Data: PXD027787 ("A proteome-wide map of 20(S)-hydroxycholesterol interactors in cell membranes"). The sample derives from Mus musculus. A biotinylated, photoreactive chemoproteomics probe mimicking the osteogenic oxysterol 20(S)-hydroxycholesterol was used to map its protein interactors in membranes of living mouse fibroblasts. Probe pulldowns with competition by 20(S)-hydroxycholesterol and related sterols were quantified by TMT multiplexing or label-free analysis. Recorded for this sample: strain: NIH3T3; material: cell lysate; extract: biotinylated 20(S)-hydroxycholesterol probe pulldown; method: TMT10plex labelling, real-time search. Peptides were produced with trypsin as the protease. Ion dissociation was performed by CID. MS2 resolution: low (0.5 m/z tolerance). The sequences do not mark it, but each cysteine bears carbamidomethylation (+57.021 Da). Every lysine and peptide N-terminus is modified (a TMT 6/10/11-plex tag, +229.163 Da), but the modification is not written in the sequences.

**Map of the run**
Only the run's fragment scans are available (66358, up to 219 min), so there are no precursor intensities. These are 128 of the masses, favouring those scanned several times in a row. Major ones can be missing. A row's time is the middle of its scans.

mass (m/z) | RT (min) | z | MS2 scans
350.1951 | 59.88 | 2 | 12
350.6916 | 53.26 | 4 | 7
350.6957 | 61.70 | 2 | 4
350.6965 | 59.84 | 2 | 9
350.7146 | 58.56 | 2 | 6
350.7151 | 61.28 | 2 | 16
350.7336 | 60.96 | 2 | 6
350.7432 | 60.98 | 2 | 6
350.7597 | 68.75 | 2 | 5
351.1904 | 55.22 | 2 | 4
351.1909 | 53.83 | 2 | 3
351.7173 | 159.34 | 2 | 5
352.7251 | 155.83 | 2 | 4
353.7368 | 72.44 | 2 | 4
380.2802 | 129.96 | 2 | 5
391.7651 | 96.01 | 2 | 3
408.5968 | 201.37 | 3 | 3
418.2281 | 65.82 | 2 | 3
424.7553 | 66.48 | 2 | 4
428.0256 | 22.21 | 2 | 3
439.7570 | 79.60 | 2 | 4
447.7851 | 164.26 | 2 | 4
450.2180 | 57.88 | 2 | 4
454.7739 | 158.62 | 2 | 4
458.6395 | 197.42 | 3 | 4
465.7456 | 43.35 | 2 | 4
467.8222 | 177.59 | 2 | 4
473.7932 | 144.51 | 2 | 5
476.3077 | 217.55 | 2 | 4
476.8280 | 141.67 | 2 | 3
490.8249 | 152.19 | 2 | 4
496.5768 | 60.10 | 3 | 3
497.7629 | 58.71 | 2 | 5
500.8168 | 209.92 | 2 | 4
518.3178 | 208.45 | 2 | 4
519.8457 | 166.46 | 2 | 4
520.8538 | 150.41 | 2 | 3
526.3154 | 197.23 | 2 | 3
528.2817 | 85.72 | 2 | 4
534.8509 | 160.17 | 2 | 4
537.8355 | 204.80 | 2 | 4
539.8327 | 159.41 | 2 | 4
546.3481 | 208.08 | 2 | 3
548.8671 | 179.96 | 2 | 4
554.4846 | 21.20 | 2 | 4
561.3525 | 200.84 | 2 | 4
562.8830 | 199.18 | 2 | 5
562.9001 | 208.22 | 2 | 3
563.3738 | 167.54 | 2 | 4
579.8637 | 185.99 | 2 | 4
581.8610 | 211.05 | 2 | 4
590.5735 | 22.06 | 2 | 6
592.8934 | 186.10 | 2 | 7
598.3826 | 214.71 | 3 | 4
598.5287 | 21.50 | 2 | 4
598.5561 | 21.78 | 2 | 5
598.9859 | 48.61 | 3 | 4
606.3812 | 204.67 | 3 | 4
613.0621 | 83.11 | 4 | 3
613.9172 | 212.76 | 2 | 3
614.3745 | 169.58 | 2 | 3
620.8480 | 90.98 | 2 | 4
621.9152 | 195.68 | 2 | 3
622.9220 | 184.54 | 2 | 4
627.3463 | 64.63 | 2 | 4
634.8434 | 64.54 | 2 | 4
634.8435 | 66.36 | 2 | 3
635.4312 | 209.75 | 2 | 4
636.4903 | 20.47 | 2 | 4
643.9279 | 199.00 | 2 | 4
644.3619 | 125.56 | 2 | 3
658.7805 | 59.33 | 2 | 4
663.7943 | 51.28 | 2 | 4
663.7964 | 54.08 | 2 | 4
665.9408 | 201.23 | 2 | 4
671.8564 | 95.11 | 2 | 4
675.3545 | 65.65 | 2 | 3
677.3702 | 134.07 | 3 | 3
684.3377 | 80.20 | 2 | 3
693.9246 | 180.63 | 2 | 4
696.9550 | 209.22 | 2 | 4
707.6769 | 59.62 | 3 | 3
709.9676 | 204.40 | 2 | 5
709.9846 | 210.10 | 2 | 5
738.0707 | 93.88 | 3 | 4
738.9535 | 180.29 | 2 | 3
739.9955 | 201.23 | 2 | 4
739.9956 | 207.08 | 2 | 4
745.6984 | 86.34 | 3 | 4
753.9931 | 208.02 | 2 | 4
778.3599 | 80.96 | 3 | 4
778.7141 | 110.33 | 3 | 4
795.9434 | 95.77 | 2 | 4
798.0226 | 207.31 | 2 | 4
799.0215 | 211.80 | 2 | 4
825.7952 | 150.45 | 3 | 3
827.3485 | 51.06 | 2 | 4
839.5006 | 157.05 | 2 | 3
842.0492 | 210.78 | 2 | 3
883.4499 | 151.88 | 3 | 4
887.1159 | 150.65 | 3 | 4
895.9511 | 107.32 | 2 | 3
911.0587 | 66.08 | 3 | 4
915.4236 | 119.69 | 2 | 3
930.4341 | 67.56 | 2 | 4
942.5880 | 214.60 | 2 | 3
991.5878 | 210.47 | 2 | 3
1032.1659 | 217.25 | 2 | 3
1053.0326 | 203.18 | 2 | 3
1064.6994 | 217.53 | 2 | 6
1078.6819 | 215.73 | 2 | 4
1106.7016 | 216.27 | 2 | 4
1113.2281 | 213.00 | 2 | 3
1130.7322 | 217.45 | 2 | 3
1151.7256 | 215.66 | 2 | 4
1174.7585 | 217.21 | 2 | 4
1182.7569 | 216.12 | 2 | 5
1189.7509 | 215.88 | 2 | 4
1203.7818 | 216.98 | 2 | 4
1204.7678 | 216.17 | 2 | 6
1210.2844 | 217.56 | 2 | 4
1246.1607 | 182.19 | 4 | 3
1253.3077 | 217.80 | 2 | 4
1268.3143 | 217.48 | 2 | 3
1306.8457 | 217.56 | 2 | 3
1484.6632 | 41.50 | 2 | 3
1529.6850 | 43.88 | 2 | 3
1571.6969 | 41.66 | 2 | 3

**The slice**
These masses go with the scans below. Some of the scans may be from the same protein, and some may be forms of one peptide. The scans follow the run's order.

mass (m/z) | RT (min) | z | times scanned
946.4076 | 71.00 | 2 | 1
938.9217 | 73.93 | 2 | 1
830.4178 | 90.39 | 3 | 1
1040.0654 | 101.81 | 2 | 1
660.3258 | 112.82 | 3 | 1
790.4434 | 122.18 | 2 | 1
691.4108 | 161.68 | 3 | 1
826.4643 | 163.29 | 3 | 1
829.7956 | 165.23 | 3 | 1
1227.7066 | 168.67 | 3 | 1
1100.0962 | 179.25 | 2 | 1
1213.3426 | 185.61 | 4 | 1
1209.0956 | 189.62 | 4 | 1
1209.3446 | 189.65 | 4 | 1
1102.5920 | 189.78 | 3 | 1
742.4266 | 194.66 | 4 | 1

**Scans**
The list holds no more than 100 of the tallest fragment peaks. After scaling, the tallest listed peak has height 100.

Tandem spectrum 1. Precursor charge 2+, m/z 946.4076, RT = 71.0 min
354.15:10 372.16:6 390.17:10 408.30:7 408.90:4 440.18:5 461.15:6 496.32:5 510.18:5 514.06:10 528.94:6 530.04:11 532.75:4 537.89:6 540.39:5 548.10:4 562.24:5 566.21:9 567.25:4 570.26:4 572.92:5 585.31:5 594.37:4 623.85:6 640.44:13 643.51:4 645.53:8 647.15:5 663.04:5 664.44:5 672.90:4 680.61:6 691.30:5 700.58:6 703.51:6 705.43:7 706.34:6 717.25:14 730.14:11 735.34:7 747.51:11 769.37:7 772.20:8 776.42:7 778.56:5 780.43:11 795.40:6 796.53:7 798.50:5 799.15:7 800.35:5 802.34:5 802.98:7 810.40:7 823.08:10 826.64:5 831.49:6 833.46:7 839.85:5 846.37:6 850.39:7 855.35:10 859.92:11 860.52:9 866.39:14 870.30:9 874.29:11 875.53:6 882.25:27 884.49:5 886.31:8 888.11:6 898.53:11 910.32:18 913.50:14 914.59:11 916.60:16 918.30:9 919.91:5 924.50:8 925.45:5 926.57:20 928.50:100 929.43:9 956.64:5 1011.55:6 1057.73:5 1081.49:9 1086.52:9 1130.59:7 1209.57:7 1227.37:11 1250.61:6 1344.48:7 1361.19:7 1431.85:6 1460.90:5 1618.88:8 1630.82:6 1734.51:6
Fragment annotation: none made
Peptide matches: unassigned

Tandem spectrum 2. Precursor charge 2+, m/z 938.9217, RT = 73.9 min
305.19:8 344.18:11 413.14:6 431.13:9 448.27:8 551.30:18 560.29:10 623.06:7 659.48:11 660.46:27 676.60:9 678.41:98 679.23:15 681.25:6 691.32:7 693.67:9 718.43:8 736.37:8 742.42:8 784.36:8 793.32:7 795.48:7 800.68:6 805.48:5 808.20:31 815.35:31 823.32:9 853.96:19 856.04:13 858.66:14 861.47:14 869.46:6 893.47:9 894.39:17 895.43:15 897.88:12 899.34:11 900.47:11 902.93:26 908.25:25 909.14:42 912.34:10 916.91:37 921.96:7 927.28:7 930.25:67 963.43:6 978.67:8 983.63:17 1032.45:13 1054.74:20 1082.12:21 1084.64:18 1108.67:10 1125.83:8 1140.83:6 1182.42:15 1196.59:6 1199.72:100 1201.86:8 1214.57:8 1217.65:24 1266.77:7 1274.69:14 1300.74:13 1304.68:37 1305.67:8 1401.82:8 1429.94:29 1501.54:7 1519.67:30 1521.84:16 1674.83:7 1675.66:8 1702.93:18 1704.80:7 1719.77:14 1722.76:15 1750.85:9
Fragment annotation: 448.27: y(3) | 678.41: y(5) | 793.32: y(6) | 894.39: y(7) | 1054.74: y(8) | 1217.65: y(9) | 1304.68: y(10) | 1519.67: y(12) | 660.46: b(4) | 823.32: b(5) | 983.63: b(6) | 1084.64: b(7) | 1199.72: b(8) | 1300.74: b(9) | 1429.94: b(10) | 1702.93: b(12) | 560.29: y(4)-17 | 805.48: b(5)-18 | 795.48: a(5) | 1674.83: a(12) | 930.25: precursor-18(2+) | 679.23: y(5) iso1 | 1305.67: y(10) iso1
Peptide matches:
1. QSQSYCTDTECLR - 99%

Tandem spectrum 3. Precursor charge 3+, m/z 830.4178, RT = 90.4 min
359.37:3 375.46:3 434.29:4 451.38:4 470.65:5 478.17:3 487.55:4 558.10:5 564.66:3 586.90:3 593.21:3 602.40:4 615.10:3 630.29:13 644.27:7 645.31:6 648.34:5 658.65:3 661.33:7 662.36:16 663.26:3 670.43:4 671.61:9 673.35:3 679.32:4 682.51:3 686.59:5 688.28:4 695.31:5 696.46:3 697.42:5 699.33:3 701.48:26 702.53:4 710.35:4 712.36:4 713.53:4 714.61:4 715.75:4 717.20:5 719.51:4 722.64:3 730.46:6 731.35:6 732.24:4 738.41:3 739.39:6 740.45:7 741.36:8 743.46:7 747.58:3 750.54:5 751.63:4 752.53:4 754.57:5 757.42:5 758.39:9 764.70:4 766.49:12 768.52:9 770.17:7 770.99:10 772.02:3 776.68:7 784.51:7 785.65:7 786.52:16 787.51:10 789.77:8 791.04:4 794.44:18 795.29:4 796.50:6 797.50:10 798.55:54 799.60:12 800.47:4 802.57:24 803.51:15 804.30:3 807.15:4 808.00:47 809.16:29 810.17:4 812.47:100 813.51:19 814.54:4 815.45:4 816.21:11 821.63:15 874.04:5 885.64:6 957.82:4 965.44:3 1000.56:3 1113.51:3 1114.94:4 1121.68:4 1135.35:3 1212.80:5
Fragment annotation: none made
Peptide matches: unknown

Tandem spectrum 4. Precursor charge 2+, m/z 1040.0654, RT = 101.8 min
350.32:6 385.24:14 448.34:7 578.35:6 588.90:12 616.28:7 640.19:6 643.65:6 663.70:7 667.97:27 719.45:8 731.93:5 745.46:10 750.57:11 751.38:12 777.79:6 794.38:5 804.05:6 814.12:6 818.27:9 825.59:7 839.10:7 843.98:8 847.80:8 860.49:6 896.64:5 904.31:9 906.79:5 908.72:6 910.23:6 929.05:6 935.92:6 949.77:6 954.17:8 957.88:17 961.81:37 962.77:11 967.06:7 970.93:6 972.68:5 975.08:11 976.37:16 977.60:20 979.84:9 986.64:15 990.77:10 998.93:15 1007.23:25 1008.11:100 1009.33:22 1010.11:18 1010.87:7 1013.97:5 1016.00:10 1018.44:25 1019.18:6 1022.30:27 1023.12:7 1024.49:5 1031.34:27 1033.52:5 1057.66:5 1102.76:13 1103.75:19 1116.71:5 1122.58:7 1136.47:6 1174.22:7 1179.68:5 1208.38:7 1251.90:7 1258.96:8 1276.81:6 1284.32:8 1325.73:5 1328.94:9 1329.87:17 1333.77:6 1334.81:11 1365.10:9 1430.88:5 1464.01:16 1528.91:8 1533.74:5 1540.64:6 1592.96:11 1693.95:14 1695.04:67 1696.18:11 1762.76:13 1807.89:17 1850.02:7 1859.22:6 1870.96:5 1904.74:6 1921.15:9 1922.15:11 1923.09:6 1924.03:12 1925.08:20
Fragment annotation: 385.24: y(3) | 750.57: y(6) | 976.37: y(8) | 1333.77: y(9) | 731.93: y(10)(2+) | 616.28: b(4) | 745.46: b(5) | 1102.76: b(6) | 1328.94: b(8) | 1693.95: b(11)
Peptide matches:
1. SGLEEKPESYDIPR with an M+1 precursor - 65%

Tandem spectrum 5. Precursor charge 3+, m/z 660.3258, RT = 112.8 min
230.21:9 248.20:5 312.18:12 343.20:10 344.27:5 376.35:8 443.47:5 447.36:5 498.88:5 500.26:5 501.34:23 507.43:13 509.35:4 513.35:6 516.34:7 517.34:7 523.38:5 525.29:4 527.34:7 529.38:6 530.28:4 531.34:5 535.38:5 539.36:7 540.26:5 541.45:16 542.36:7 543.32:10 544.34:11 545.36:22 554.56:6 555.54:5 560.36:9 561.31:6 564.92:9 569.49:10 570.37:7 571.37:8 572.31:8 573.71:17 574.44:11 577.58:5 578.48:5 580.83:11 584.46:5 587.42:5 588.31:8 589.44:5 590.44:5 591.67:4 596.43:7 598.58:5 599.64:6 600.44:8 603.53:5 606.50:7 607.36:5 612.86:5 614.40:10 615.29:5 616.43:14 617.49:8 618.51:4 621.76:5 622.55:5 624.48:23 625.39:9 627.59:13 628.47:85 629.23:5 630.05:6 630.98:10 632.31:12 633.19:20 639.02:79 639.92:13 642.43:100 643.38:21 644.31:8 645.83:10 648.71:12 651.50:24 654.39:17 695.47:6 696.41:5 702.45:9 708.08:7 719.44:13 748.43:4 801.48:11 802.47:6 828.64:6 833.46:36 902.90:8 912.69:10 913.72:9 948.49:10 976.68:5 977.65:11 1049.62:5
Fragment annotation: 312.18: y(2) | 574.44: y(4) | 702.45: y(5) | 801.48: y(6) | 948.49: y(7) | 1049.62: y(8) | 525.29: y(8)(2+) | 573.71: y(9)(2+) | 630.98: y(10)(2+) | 719.44: b(4) | 833.46: b(5) | 639.02: b(9)(2+) | 902.90: b(13)(2+) | 572.31: b(3)-18 | 580.83: b(8)-18(2+) | 654.39: precursor-18(3+) | 802.47: y(6) iso1
Peptide matches:
1. NVFENPTM[Oxidation]VQFDHR - 99%

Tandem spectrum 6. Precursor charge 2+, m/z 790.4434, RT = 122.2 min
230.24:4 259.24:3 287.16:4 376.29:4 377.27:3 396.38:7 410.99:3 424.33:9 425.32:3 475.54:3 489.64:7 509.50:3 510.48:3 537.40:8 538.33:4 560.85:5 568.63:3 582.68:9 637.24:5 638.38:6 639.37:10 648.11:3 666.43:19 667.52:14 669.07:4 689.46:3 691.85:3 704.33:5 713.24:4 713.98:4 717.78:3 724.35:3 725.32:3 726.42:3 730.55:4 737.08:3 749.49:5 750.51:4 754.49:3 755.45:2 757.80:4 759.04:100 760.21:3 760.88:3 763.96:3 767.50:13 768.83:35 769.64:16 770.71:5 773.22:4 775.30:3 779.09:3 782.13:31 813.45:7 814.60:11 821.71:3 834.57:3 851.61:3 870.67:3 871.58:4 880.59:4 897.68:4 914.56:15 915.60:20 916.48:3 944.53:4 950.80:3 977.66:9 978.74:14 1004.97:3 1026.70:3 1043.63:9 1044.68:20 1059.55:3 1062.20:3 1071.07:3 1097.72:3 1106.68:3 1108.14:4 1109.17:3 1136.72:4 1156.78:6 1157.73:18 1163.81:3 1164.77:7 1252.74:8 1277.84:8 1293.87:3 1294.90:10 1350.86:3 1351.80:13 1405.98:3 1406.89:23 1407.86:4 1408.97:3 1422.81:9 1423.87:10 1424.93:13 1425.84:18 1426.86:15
Fragment annotation: 813.45: y(6) | 914.56: y(7) | 1043.63: y(8) | 1156.78: y(9) | 424.33: b(2) | 537.40: b(3) | 666.43: b(4) | 767.50: b(5) | 977.66: b(7) | 1163.81: b(8) | 582.68: b(8)(2+) | 749.49: b(5)-18 | 259.24: a(1) | 396.38: a(2) | 509.50: a(3) | 425.32: b(2) iso1
Peptide matches:
1. GHLETPIWIER - 99%

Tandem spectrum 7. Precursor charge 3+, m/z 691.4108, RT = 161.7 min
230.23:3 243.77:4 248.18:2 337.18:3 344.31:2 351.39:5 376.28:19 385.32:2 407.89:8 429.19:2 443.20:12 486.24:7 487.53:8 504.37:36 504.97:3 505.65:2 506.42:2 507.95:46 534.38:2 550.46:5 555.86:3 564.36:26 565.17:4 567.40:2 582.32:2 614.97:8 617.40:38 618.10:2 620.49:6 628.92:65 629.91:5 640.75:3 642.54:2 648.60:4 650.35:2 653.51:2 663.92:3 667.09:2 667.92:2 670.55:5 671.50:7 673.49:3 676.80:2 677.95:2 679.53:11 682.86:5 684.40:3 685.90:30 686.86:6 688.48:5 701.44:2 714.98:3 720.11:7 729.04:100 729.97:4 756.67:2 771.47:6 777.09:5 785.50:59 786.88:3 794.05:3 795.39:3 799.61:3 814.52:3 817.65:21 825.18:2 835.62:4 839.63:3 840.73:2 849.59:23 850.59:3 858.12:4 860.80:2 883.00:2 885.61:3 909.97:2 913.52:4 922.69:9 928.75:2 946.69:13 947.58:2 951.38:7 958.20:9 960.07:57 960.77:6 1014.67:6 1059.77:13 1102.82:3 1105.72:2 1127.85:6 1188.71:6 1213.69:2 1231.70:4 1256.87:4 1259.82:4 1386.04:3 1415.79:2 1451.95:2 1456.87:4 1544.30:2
Fragment annotation: 376.28: y(1) | 487.53: y(6)(2+) | 614.97: y(8)(2+) | 679.53: y(9)(2+) | 714.98: y(10)(2+) | 771.47: y(11)(2+) | 550.46: b(8)(2+) | 799.61: b(12)(2+)
Peptide matches:
1. VN[Deamidated]SLAERVDRVQVK - 30%

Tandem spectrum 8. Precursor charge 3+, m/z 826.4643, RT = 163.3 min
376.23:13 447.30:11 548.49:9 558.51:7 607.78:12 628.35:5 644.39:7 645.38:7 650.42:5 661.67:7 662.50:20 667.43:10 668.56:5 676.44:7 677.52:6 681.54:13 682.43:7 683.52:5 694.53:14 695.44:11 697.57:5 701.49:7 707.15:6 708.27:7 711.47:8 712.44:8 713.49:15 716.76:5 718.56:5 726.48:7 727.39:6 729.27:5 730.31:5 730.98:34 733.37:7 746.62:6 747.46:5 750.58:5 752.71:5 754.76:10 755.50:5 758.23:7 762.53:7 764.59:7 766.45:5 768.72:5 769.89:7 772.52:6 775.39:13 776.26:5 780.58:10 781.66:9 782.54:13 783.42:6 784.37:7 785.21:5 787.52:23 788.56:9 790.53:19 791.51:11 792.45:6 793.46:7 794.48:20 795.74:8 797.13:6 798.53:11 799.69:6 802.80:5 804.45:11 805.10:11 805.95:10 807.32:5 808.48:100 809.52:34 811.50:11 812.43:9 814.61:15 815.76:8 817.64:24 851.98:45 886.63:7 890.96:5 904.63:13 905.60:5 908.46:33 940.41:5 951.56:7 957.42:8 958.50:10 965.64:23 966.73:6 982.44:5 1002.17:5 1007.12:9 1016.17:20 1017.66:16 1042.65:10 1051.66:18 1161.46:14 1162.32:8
Fragment annotation: 376.23: y(1) | 447.30: y(2) | 548.49: y(3) | 662.50: y(4) | 775.39: y(5) | 904.63: y(6) | 1017.66: y(7) | 676.44: b(4) | 790.53: b(5) | 607.78: b(9)(2+) | 681.54: b(10)(2+) | 730.98: b(11)(2+) | 787.52: b(12)(2+) | 851.98: b(13)(2+) | 908.46: b(14)(2+) | 965.64: b(15)(2+) | 1016.17: b(16)(2+) | 1051.66: b(17)(2+) | 644.39: y(4)-18 | 645.38: y(4)-17 | 772.52: b(5)-18 | 1007.12: b(16)-18(2+) | 1042.65: b(17)-18(2+) | 776.26: y(5) iso1 | 791.51: b(5) iso1 | 905.60: y(6) iso1
Peptide matches:
1. LLGYNTHADFVLELNTAK - 99%

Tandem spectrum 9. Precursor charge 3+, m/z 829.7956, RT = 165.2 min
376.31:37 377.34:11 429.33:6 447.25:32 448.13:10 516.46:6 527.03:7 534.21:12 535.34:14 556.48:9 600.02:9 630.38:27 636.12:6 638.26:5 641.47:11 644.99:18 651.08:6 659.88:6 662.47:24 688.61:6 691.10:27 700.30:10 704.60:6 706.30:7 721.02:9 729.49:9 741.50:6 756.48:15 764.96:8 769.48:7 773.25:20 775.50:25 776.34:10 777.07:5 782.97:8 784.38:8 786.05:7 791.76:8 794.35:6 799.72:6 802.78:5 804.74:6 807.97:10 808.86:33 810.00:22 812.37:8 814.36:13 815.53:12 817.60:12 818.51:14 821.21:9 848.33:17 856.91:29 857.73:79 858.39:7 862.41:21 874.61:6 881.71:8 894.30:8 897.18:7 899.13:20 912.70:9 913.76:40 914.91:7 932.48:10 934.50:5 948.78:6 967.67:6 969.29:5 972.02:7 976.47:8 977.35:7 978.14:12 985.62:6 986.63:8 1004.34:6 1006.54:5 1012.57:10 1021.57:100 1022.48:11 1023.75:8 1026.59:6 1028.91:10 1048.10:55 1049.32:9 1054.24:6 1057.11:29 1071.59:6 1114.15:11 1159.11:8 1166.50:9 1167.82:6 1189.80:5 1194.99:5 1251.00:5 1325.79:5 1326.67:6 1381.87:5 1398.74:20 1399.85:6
Fragment annotation: none made
Peptide matches: unknown

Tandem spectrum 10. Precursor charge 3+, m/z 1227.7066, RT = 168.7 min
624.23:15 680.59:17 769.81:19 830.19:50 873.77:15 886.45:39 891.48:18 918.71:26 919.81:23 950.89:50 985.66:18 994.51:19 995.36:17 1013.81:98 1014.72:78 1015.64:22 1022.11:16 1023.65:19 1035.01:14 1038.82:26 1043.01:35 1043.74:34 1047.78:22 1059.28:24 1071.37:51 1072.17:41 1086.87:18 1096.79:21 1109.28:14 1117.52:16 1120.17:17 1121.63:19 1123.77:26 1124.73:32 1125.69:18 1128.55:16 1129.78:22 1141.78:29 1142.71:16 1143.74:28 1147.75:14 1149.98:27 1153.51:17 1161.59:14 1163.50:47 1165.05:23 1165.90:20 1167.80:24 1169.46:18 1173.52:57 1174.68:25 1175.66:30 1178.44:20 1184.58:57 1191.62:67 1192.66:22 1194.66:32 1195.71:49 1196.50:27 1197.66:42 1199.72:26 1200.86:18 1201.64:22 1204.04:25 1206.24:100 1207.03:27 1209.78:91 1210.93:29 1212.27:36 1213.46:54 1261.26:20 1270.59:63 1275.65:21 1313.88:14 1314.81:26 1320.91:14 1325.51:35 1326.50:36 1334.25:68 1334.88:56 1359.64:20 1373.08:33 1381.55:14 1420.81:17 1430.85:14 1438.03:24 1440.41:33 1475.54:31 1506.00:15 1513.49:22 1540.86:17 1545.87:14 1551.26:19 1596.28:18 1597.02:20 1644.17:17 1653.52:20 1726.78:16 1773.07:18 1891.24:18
Fragment annotation: 1013.81: y(7) | 1141.78: y(8) | 1313.88: y(10) | 891.48: y(15)(2+) | 1161.59: y(20)(2+) | 918.71: b(4) | 1175.66: b(6) | 1359.64: b(8) | 680.59: b(8)(2+) | 1430.85: b(9) | 830.19: b(11)(2+) | 886.45: b(12)(2+) | 950.89: b(13)(2+) | 1043.01: b(15)(2+) | 1071.37: b(16)(2+) | 1120.17: b(17)(2+) | 1184.58: b(18)(2+) | 1270.59: b(20)(2+) | 1334.25: b(21)(2+) | 1475.54: b(24)(2+) | 1014.72: y(7) iso1 | 1142.71: y(8) iso1
Peptide matches:
1. FIAKPCAIALN[Deamidated]IQANGPQTAQPNAILEK with an M+1 precursor - 60%
2. FIAKPCAIALNIQAN[Deamidated]GPQTAQPNAILEK with an M+1 precursor - 30%

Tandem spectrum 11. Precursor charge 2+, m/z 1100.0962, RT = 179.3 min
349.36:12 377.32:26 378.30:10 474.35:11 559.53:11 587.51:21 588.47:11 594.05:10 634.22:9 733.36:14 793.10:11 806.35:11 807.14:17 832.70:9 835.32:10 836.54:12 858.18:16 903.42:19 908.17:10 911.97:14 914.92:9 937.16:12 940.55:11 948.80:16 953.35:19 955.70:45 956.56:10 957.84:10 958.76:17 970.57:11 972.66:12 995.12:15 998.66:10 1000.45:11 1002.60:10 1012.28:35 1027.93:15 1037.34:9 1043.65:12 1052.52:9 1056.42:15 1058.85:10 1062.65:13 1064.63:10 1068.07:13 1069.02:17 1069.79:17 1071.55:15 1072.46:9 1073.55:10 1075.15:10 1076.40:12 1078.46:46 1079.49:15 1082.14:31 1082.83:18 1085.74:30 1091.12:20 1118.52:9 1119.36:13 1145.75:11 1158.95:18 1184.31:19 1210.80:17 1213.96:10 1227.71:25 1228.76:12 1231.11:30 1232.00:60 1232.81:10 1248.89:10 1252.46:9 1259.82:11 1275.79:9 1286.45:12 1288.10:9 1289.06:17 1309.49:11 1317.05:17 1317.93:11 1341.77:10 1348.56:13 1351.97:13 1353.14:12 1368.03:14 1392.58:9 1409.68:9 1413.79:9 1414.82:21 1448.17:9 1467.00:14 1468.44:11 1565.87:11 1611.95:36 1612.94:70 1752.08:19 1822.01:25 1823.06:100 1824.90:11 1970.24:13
Fragment annotation: 634.22: y(6) | 733.36: y(7) | 903.42: y(9) | 1002.60: y(10) | 1227.71: y(12) | 1413.79: y(13) | 1611.95: y(15) | 1822.01: y(17) | 377.32: b(1) | 474.35: b(2) | 587.51: b(3) | 349.36: a(1) | 559.53: a(3) | 588.47: b(3) iso1 | 1228.76: y(12) iso1
Peptide matches:
1. FPLPTWQPVAVVGEGTDR with an M+1 precursor - 85%
2. FPLPTWQ[Deamidated]PVAVVGEGTDR - 15%
The 1 Da shift has two readings: isotope or deamidation.

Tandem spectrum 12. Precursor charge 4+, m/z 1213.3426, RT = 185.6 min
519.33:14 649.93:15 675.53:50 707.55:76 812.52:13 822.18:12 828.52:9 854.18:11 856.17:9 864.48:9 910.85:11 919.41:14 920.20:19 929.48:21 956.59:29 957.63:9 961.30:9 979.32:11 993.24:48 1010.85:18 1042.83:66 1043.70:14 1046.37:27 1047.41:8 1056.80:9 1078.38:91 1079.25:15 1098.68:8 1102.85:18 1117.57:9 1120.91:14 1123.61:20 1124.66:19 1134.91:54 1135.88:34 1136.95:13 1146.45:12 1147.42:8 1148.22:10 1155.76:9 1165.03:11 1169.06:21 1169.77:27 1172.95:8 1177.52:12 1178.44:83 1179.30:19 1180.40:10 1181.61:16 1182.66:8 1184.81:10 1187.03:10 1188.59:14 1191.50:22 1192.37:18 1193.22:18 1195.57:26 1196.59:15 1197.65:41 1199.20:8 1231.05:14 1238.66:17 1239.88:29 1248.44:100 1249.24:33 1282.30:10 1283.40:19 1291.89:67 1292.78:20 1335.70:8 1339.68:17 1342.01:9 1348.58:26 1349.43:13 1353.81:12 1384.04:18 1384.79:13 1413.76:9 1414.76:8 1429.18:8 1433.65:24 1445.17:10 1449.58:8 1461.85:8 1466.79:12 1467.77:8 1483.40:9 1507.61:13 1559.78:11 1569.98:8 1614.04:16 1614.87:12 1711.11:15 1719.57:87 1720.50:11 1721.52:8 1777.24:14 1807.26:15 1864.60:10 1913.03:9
Fragment annotation: 828.52: y(6) | 929.48: y(7) | 1123.61: y(9) | 1238.66: y(10) | 1466.79: y(12) | 1913.03: y(16) | 1248.44: y(22)(2+) | 1291.89: y(23)(2+) | 1384.04: y(25)(2+) | 1433.65: y(26)(2+) | 1614.04: y(29)(2+) | 1146.45: y(31)(3+) | 1184.81: y(32)(3+) | 519.33: b(3) | 649.93: b(7)(2+) | 1413.76: b(8) | 707.55: b(8)(2+) | 812.52: b(10)(2+) | 993.24: b(13)(2+) | 1078.38: b(15)(2+) | 1134.91: b(16)(2+) | 1178.44: b(17)(2+) | 1449.58: y(12)-17 | 1042.83: y(28)(3+) or b(14)(2+) | 1414.76: b(8) iso1 | 1467.77: y(12) iso1
Peptide matches:
1. SSDCM[Oxidation]KDDPITLFVALSPQGTAQGELFLDDGHTFNYQTR with an M+1 precursor - 35%
2. SSDCM[Oxidation]KDDPITLFVALSPQGTAQ[Deamidated]GELFLDDGHTFNYQTR - 30%
3. SSDCM[Oxidation]KDDPITLFVALSPQ[Deamidated]GTAQGELFLDDGHTFNYQTR - 15%

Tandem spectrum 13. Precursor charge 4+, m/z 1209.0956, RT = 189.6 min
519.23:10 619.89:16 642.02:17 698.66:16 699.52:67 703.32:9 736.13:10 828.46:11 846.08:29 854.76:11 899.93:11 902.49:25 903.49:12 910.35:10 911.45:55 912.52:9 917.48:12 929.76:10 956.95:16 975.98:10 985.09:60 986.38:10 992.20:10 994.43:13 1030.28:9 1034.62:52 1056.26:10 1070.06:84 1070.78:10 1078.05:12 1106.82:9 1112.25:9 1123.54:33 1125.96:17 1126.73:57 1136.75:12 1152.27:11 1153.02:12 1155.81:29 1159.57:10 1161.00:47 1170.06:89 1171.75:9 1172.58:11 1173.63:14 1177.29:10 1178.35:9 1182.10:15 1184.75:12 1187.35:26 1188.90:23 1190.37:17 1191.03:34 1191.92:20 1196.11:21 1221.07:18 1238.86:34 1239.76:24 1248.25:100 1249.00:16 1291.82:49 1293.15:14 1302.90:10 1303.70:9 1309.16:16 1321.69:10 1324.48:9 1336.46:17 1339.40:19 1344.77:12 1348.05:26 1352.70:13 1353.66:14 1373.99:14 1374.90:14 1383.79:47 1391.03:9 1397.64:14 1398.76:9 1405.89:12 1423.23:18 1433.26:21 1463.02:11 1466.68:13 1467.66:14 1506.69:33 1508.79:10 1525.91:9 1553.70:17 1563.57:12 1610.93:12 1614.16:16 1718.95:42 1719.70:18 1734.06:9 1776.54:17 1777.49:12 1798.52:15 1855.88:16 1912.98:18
Fragment annotation: 828.46: y(6) | 1123.54: y(9) | 619.89: y(10)(2+) | 1353.66: y(11) | 1466.68: y(12) | 1855.88: y(15) | 1912.98: y(16) | 956.95: y(16)(2+) | 1248.25: y(22)(2+) | 1291.82: y(23)(2+) | 1348.05: y(24)(2+) | 1383.79: y(25)(2+) | 1433.26: y(26)(2+) | 1563.57: y(28)(2+) | 1718.95: y(31)(2+) | 1776.54: y(32)(2+) | 519.23: b(3) | 642.02: b(7)(2+) | 1397.64: b(8) | 699.52: b(8)(2+) | 985.09: b(13)(2+) | 1034.62: b(14)(2+) | 1070.06: b(15)(2+) | 1126.73: b(16)(2+) | 1170.06: b(17)(2+) | 1610.93: b(26)(2+) | 1798.52: b(29)(2+) | 911.45: b(12)(2+) or y(7)-18 | 1506.69: y(27)(2+) or y(38)(3+) | 1398.76: b(8) iso1 | 1467.66: y(12) iso1
Peptide matches:
1. SSDCMKDDPITLFVALSPQGTAQGELFLDDGHTFNYQTR - 99%

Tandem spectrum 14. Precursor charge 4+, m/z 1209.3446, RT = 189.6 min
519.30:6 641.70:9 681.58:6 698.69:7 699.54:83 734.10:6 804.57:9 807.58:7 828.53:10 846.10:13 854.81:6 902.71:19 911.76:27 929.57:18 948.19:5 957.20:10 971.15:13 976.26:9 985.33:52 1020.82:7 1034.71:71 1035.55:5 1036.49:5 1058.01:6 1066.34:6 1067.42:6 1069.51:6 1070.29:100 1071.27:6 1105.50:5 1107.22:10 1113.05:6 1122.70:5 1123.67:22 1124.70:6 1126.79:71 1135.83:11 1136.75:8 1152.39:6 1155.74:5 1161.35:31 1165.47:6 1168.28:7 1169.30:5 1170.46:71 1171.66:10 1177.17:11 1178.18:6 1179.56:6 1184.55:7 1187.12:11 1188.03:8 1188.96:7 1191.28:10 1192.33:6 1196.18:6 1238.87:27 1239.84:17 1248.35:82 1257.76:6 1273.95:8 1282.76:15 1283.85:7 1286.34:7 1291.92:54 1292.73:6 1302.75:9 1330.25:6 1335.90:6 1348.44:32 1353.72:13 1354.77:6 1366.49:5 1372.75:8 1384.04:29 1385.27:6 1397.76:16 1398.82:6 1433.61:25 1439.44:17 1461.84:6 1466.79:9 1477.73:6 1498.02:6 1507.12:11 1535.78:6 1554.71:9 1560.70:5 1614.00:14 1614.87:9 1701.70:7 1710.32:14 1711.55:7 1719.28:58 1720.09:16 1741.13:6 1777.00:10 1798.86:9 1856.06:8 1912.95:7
Fragment annotation: 681.58: y(5) | 828.53: y(6) | 929.57: y(7) | 1123.67: y(9) | 1353.72: y(11) | 1466.79: y(12) | 734.10: y(12)(2+) | 807.58: y(13)(2+) | 1912.95: y(16) | 957.20: y(16)(2+) | 1107.22: y(19)(2+) | 1135.83: y(20)(2+) | 1248.35: y(22)(2+) | 1291.92: y(23)(2+) | 1348.44: y(24)(2+) | 1384.04: y(25)(2+) | 1433.61: y(26)(2+) | 1507.12: y(27)(2+) | 1719.28: y(31)(2+) | 1439.44: y(36)(3+) | 519.30: b(3) | 1397.76: b(8) | 699.54: b(8)(2+) | 804.57: b(10)(2+) | 911.76: b(12)(2+) | 985.33: b(13)(2+) | 1034.71: b(14)(2+) | 1070.29: b(15)(2+) | 1170.46: b(17)(2+) | 1741.13: b(28)(2+) | 1798.86: b(29)(2+) | 1273.95: b(19)-18(2+) | 1126.79: b(16)(2+) or y(20)-18(2+) | 1282.76: b(7) or b(19)(2+) | 1554.71: b(25)(2+) or y(28)-18(2+) | 1614.00: y(29)(2+) or y(13) | 1856.06: y(15) or b(30)(2+) | 1124.70: y(9) iso1 | 1354.77: y(11) iso1 | 1398.82: b(8) iso1
Peptide matches:
1. SSDCMKDDPITLFVALSPQGTAQGELFLDDGHTFNYQTR with an M+1 precursor - 35%
2. SSDCMKDDPITLFVALSPQ[Deamidated]GTAQGELFLDDGHTFNYQTR - 30%
3. SSDCMKDDPITLFVALSPQGTAQ[Deamidated]GELFLDDGHTFNYQTR - 15%

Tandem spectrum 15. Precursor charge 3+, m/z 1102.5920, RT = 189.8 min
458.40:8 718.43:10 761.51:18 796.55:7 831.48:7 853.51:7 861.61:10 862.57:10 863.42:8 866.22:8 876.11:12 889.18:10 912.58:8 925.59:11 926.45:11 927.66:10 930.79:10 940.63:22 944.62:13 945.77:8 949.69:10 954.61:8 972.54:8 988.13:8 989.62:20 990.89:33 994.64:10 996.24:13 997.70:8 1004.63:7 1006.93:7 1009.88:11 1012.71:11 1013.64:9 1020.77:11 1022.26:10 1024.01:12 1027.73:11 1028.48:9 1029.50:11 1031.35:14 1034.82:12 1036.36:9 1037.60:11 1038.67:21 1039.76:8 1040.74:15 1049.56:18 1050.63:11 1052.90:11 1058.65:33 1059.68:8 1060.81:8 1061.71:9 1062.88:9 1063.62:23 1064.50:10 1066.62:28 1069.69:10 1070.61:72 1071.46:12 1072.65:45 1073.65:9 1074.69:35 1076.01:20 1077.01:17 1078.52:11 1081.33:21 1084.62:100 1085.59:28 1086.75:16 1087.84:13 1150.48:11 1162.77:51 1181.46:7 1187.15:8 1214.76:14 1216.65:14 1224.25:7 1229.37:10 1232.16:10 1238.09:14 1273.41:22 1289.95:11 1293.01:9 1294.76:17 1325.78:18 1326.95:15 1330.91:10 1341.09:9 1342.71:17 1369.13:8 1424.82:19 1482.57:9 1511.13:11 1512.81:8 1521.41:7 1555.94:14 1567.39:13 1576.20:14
Fragment annotation: 718.43: y(6) | 831.48: y(7) | 994.64: y(8) | 1162.77: y(10) | 1325.78: y(11) | 1555.94: y(13) | 1078.52: y(16)(2+) | 1216.65: y(18)(2+) | 1273.41: y(19)(2+) | 1330.91: y(20)(2+) | 1424.82: y(22)(2+) | 1482.57: y(23)(2+) | 458.40: b(2) | 761.51: b(5) | 1037.60: b(7) | 876.11: b(11)(2+) | 940.63: b(12)(2+) | 990.89: b(13)(2+) | 1072.65: b(14)(2+) | 1294.76: b(18)(2+) | 1004.63: y(15)-18(2+) | 1326.95: y(11) iso1
Peptide matches:
1. LDSTDIYNELKETYPAYLPLYVAR - 99%

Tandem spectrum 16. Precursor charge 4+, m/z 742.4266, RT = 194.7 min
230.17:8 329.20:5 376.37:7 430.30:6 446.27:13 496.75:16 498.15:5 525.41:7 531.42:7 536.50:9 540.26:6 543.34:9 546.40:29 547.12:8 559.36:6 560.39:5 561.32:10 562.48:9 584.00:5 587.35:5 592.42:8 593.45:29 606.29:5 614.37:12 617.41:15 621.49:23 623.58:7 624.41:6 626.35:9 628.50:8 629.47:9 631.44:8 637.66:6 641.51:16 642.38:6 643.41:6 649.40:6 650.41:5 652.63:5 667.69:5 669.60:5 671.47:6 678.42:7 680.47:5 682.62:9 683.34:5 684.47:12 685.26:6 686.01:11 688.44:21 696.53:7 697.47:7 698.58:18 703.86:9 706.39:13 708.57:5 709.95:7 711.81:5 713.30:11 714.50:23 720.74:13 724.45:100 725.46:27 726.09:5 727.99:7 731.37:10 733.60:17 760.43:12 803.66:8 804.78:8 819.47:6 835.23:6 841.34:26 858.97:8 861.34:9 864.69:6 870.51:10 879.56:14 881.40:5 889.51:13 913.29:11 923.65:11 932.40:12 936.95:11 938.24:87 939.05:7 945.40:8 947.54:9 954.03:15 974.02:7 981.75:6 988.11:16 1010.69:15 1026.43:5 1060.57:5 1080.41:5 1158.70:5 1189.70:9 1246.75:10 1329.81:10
Fragment annotation: 376.37: y(1) | 879.56: y(5) | 561.32: y(7)(2+) | 861.34: y(10)(2+) | 889.51: y(11)(2+) | 954.03: y(12)(2+) | 1010.69: y(13)(2+) | 803.66: y(16)(3+) | 841.34: y(17)(3+) | 446.27: b(2) | 559.36: b(3) | 688.44: b(4) | 819.47: b(5) | 947.54: b(6) | 1060.57: b(7) | 1189.70: b(8) | 1246.75: b(9) | 680.47: b(10)(2+) | 858.97: b(11)(2+) | 923.65: b(12)(2+) | 988.11: b(13)(2+) | 628.50: y(3)-17
Peptide matches:
1. TDLEMQIEGLKEELAYLRK - 99%

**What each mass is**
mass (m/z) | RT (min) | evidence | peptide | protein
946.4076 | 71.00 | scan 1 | unlabelled | -
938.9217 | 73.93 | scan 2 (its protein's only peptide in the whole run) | QSQSYCTDTECLR | Smim14 (rests on one peptide)
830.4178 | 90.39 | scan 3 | unlabelled | -
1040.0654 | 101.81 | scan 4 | SGLEEKPESYDIPR with an M+1 precursor (uncertain) | Cox15, if the peptide is right
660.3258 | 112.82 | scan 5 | NVFENPTM[Oxidation]VQFDHR | Cox15
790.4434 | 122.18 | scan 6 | GHLETPIWIER | Ganab
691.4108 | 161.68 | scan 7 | VN[Deamidated]SLAERVDRVQVK (only a guess) | Wasf2, if the peptide is right
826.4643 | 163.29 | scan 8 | LLGYNTHADFVLELNTAK | Nln
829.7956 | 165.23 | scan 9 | unlabelled | -
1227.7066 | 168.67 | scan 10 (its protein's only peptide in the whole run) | FIAKPCAIALN[Deamidated]IQANGPQTAQPNAILEK with an M+1 precursor (uncertain) | Cers6 (rests on one peptide)
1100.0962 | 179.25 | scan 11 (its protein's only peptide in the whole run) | FPLPTWQPVAVVGEGTDR with an M+1 precursor | Antkmt (rests on one peptide)
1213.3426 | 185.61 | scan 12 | SSDCM[Oxidation]KDDPITLFVALSPQGTAQGELFLDDGHTFNYQTR with an M+1 precursor (only a guess) | Ganab, if the peptide is right
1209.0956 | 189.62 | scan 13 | SSDCMKDDPITLFVALSPQGTAQGELFLDDGHTFNYQTR | Ganab
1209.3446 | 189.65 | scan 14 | SSDCMKDDPITLFVALSPQGTAQGELFLDDGHTFNYQTR with an M+1 precursor (modification uncertain) | Ganab
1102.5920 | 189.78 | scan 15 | LDSTDIYNELKETYPAYLPLYVAR | Tpp2
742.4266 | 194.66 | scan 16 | TDLEMQIEGLKEELAYLRK | KRT16 of Homo sapiens (or a close relative), a contaminant

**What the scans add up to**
- Scans 6, 13 and 14: 2 peptides of Neutral alpha-glucosidase AB (Ganab, Q8BHN3). These scans cover residues 819-857 and 881-891 of its 944 residues. Scan 12 may belong here too.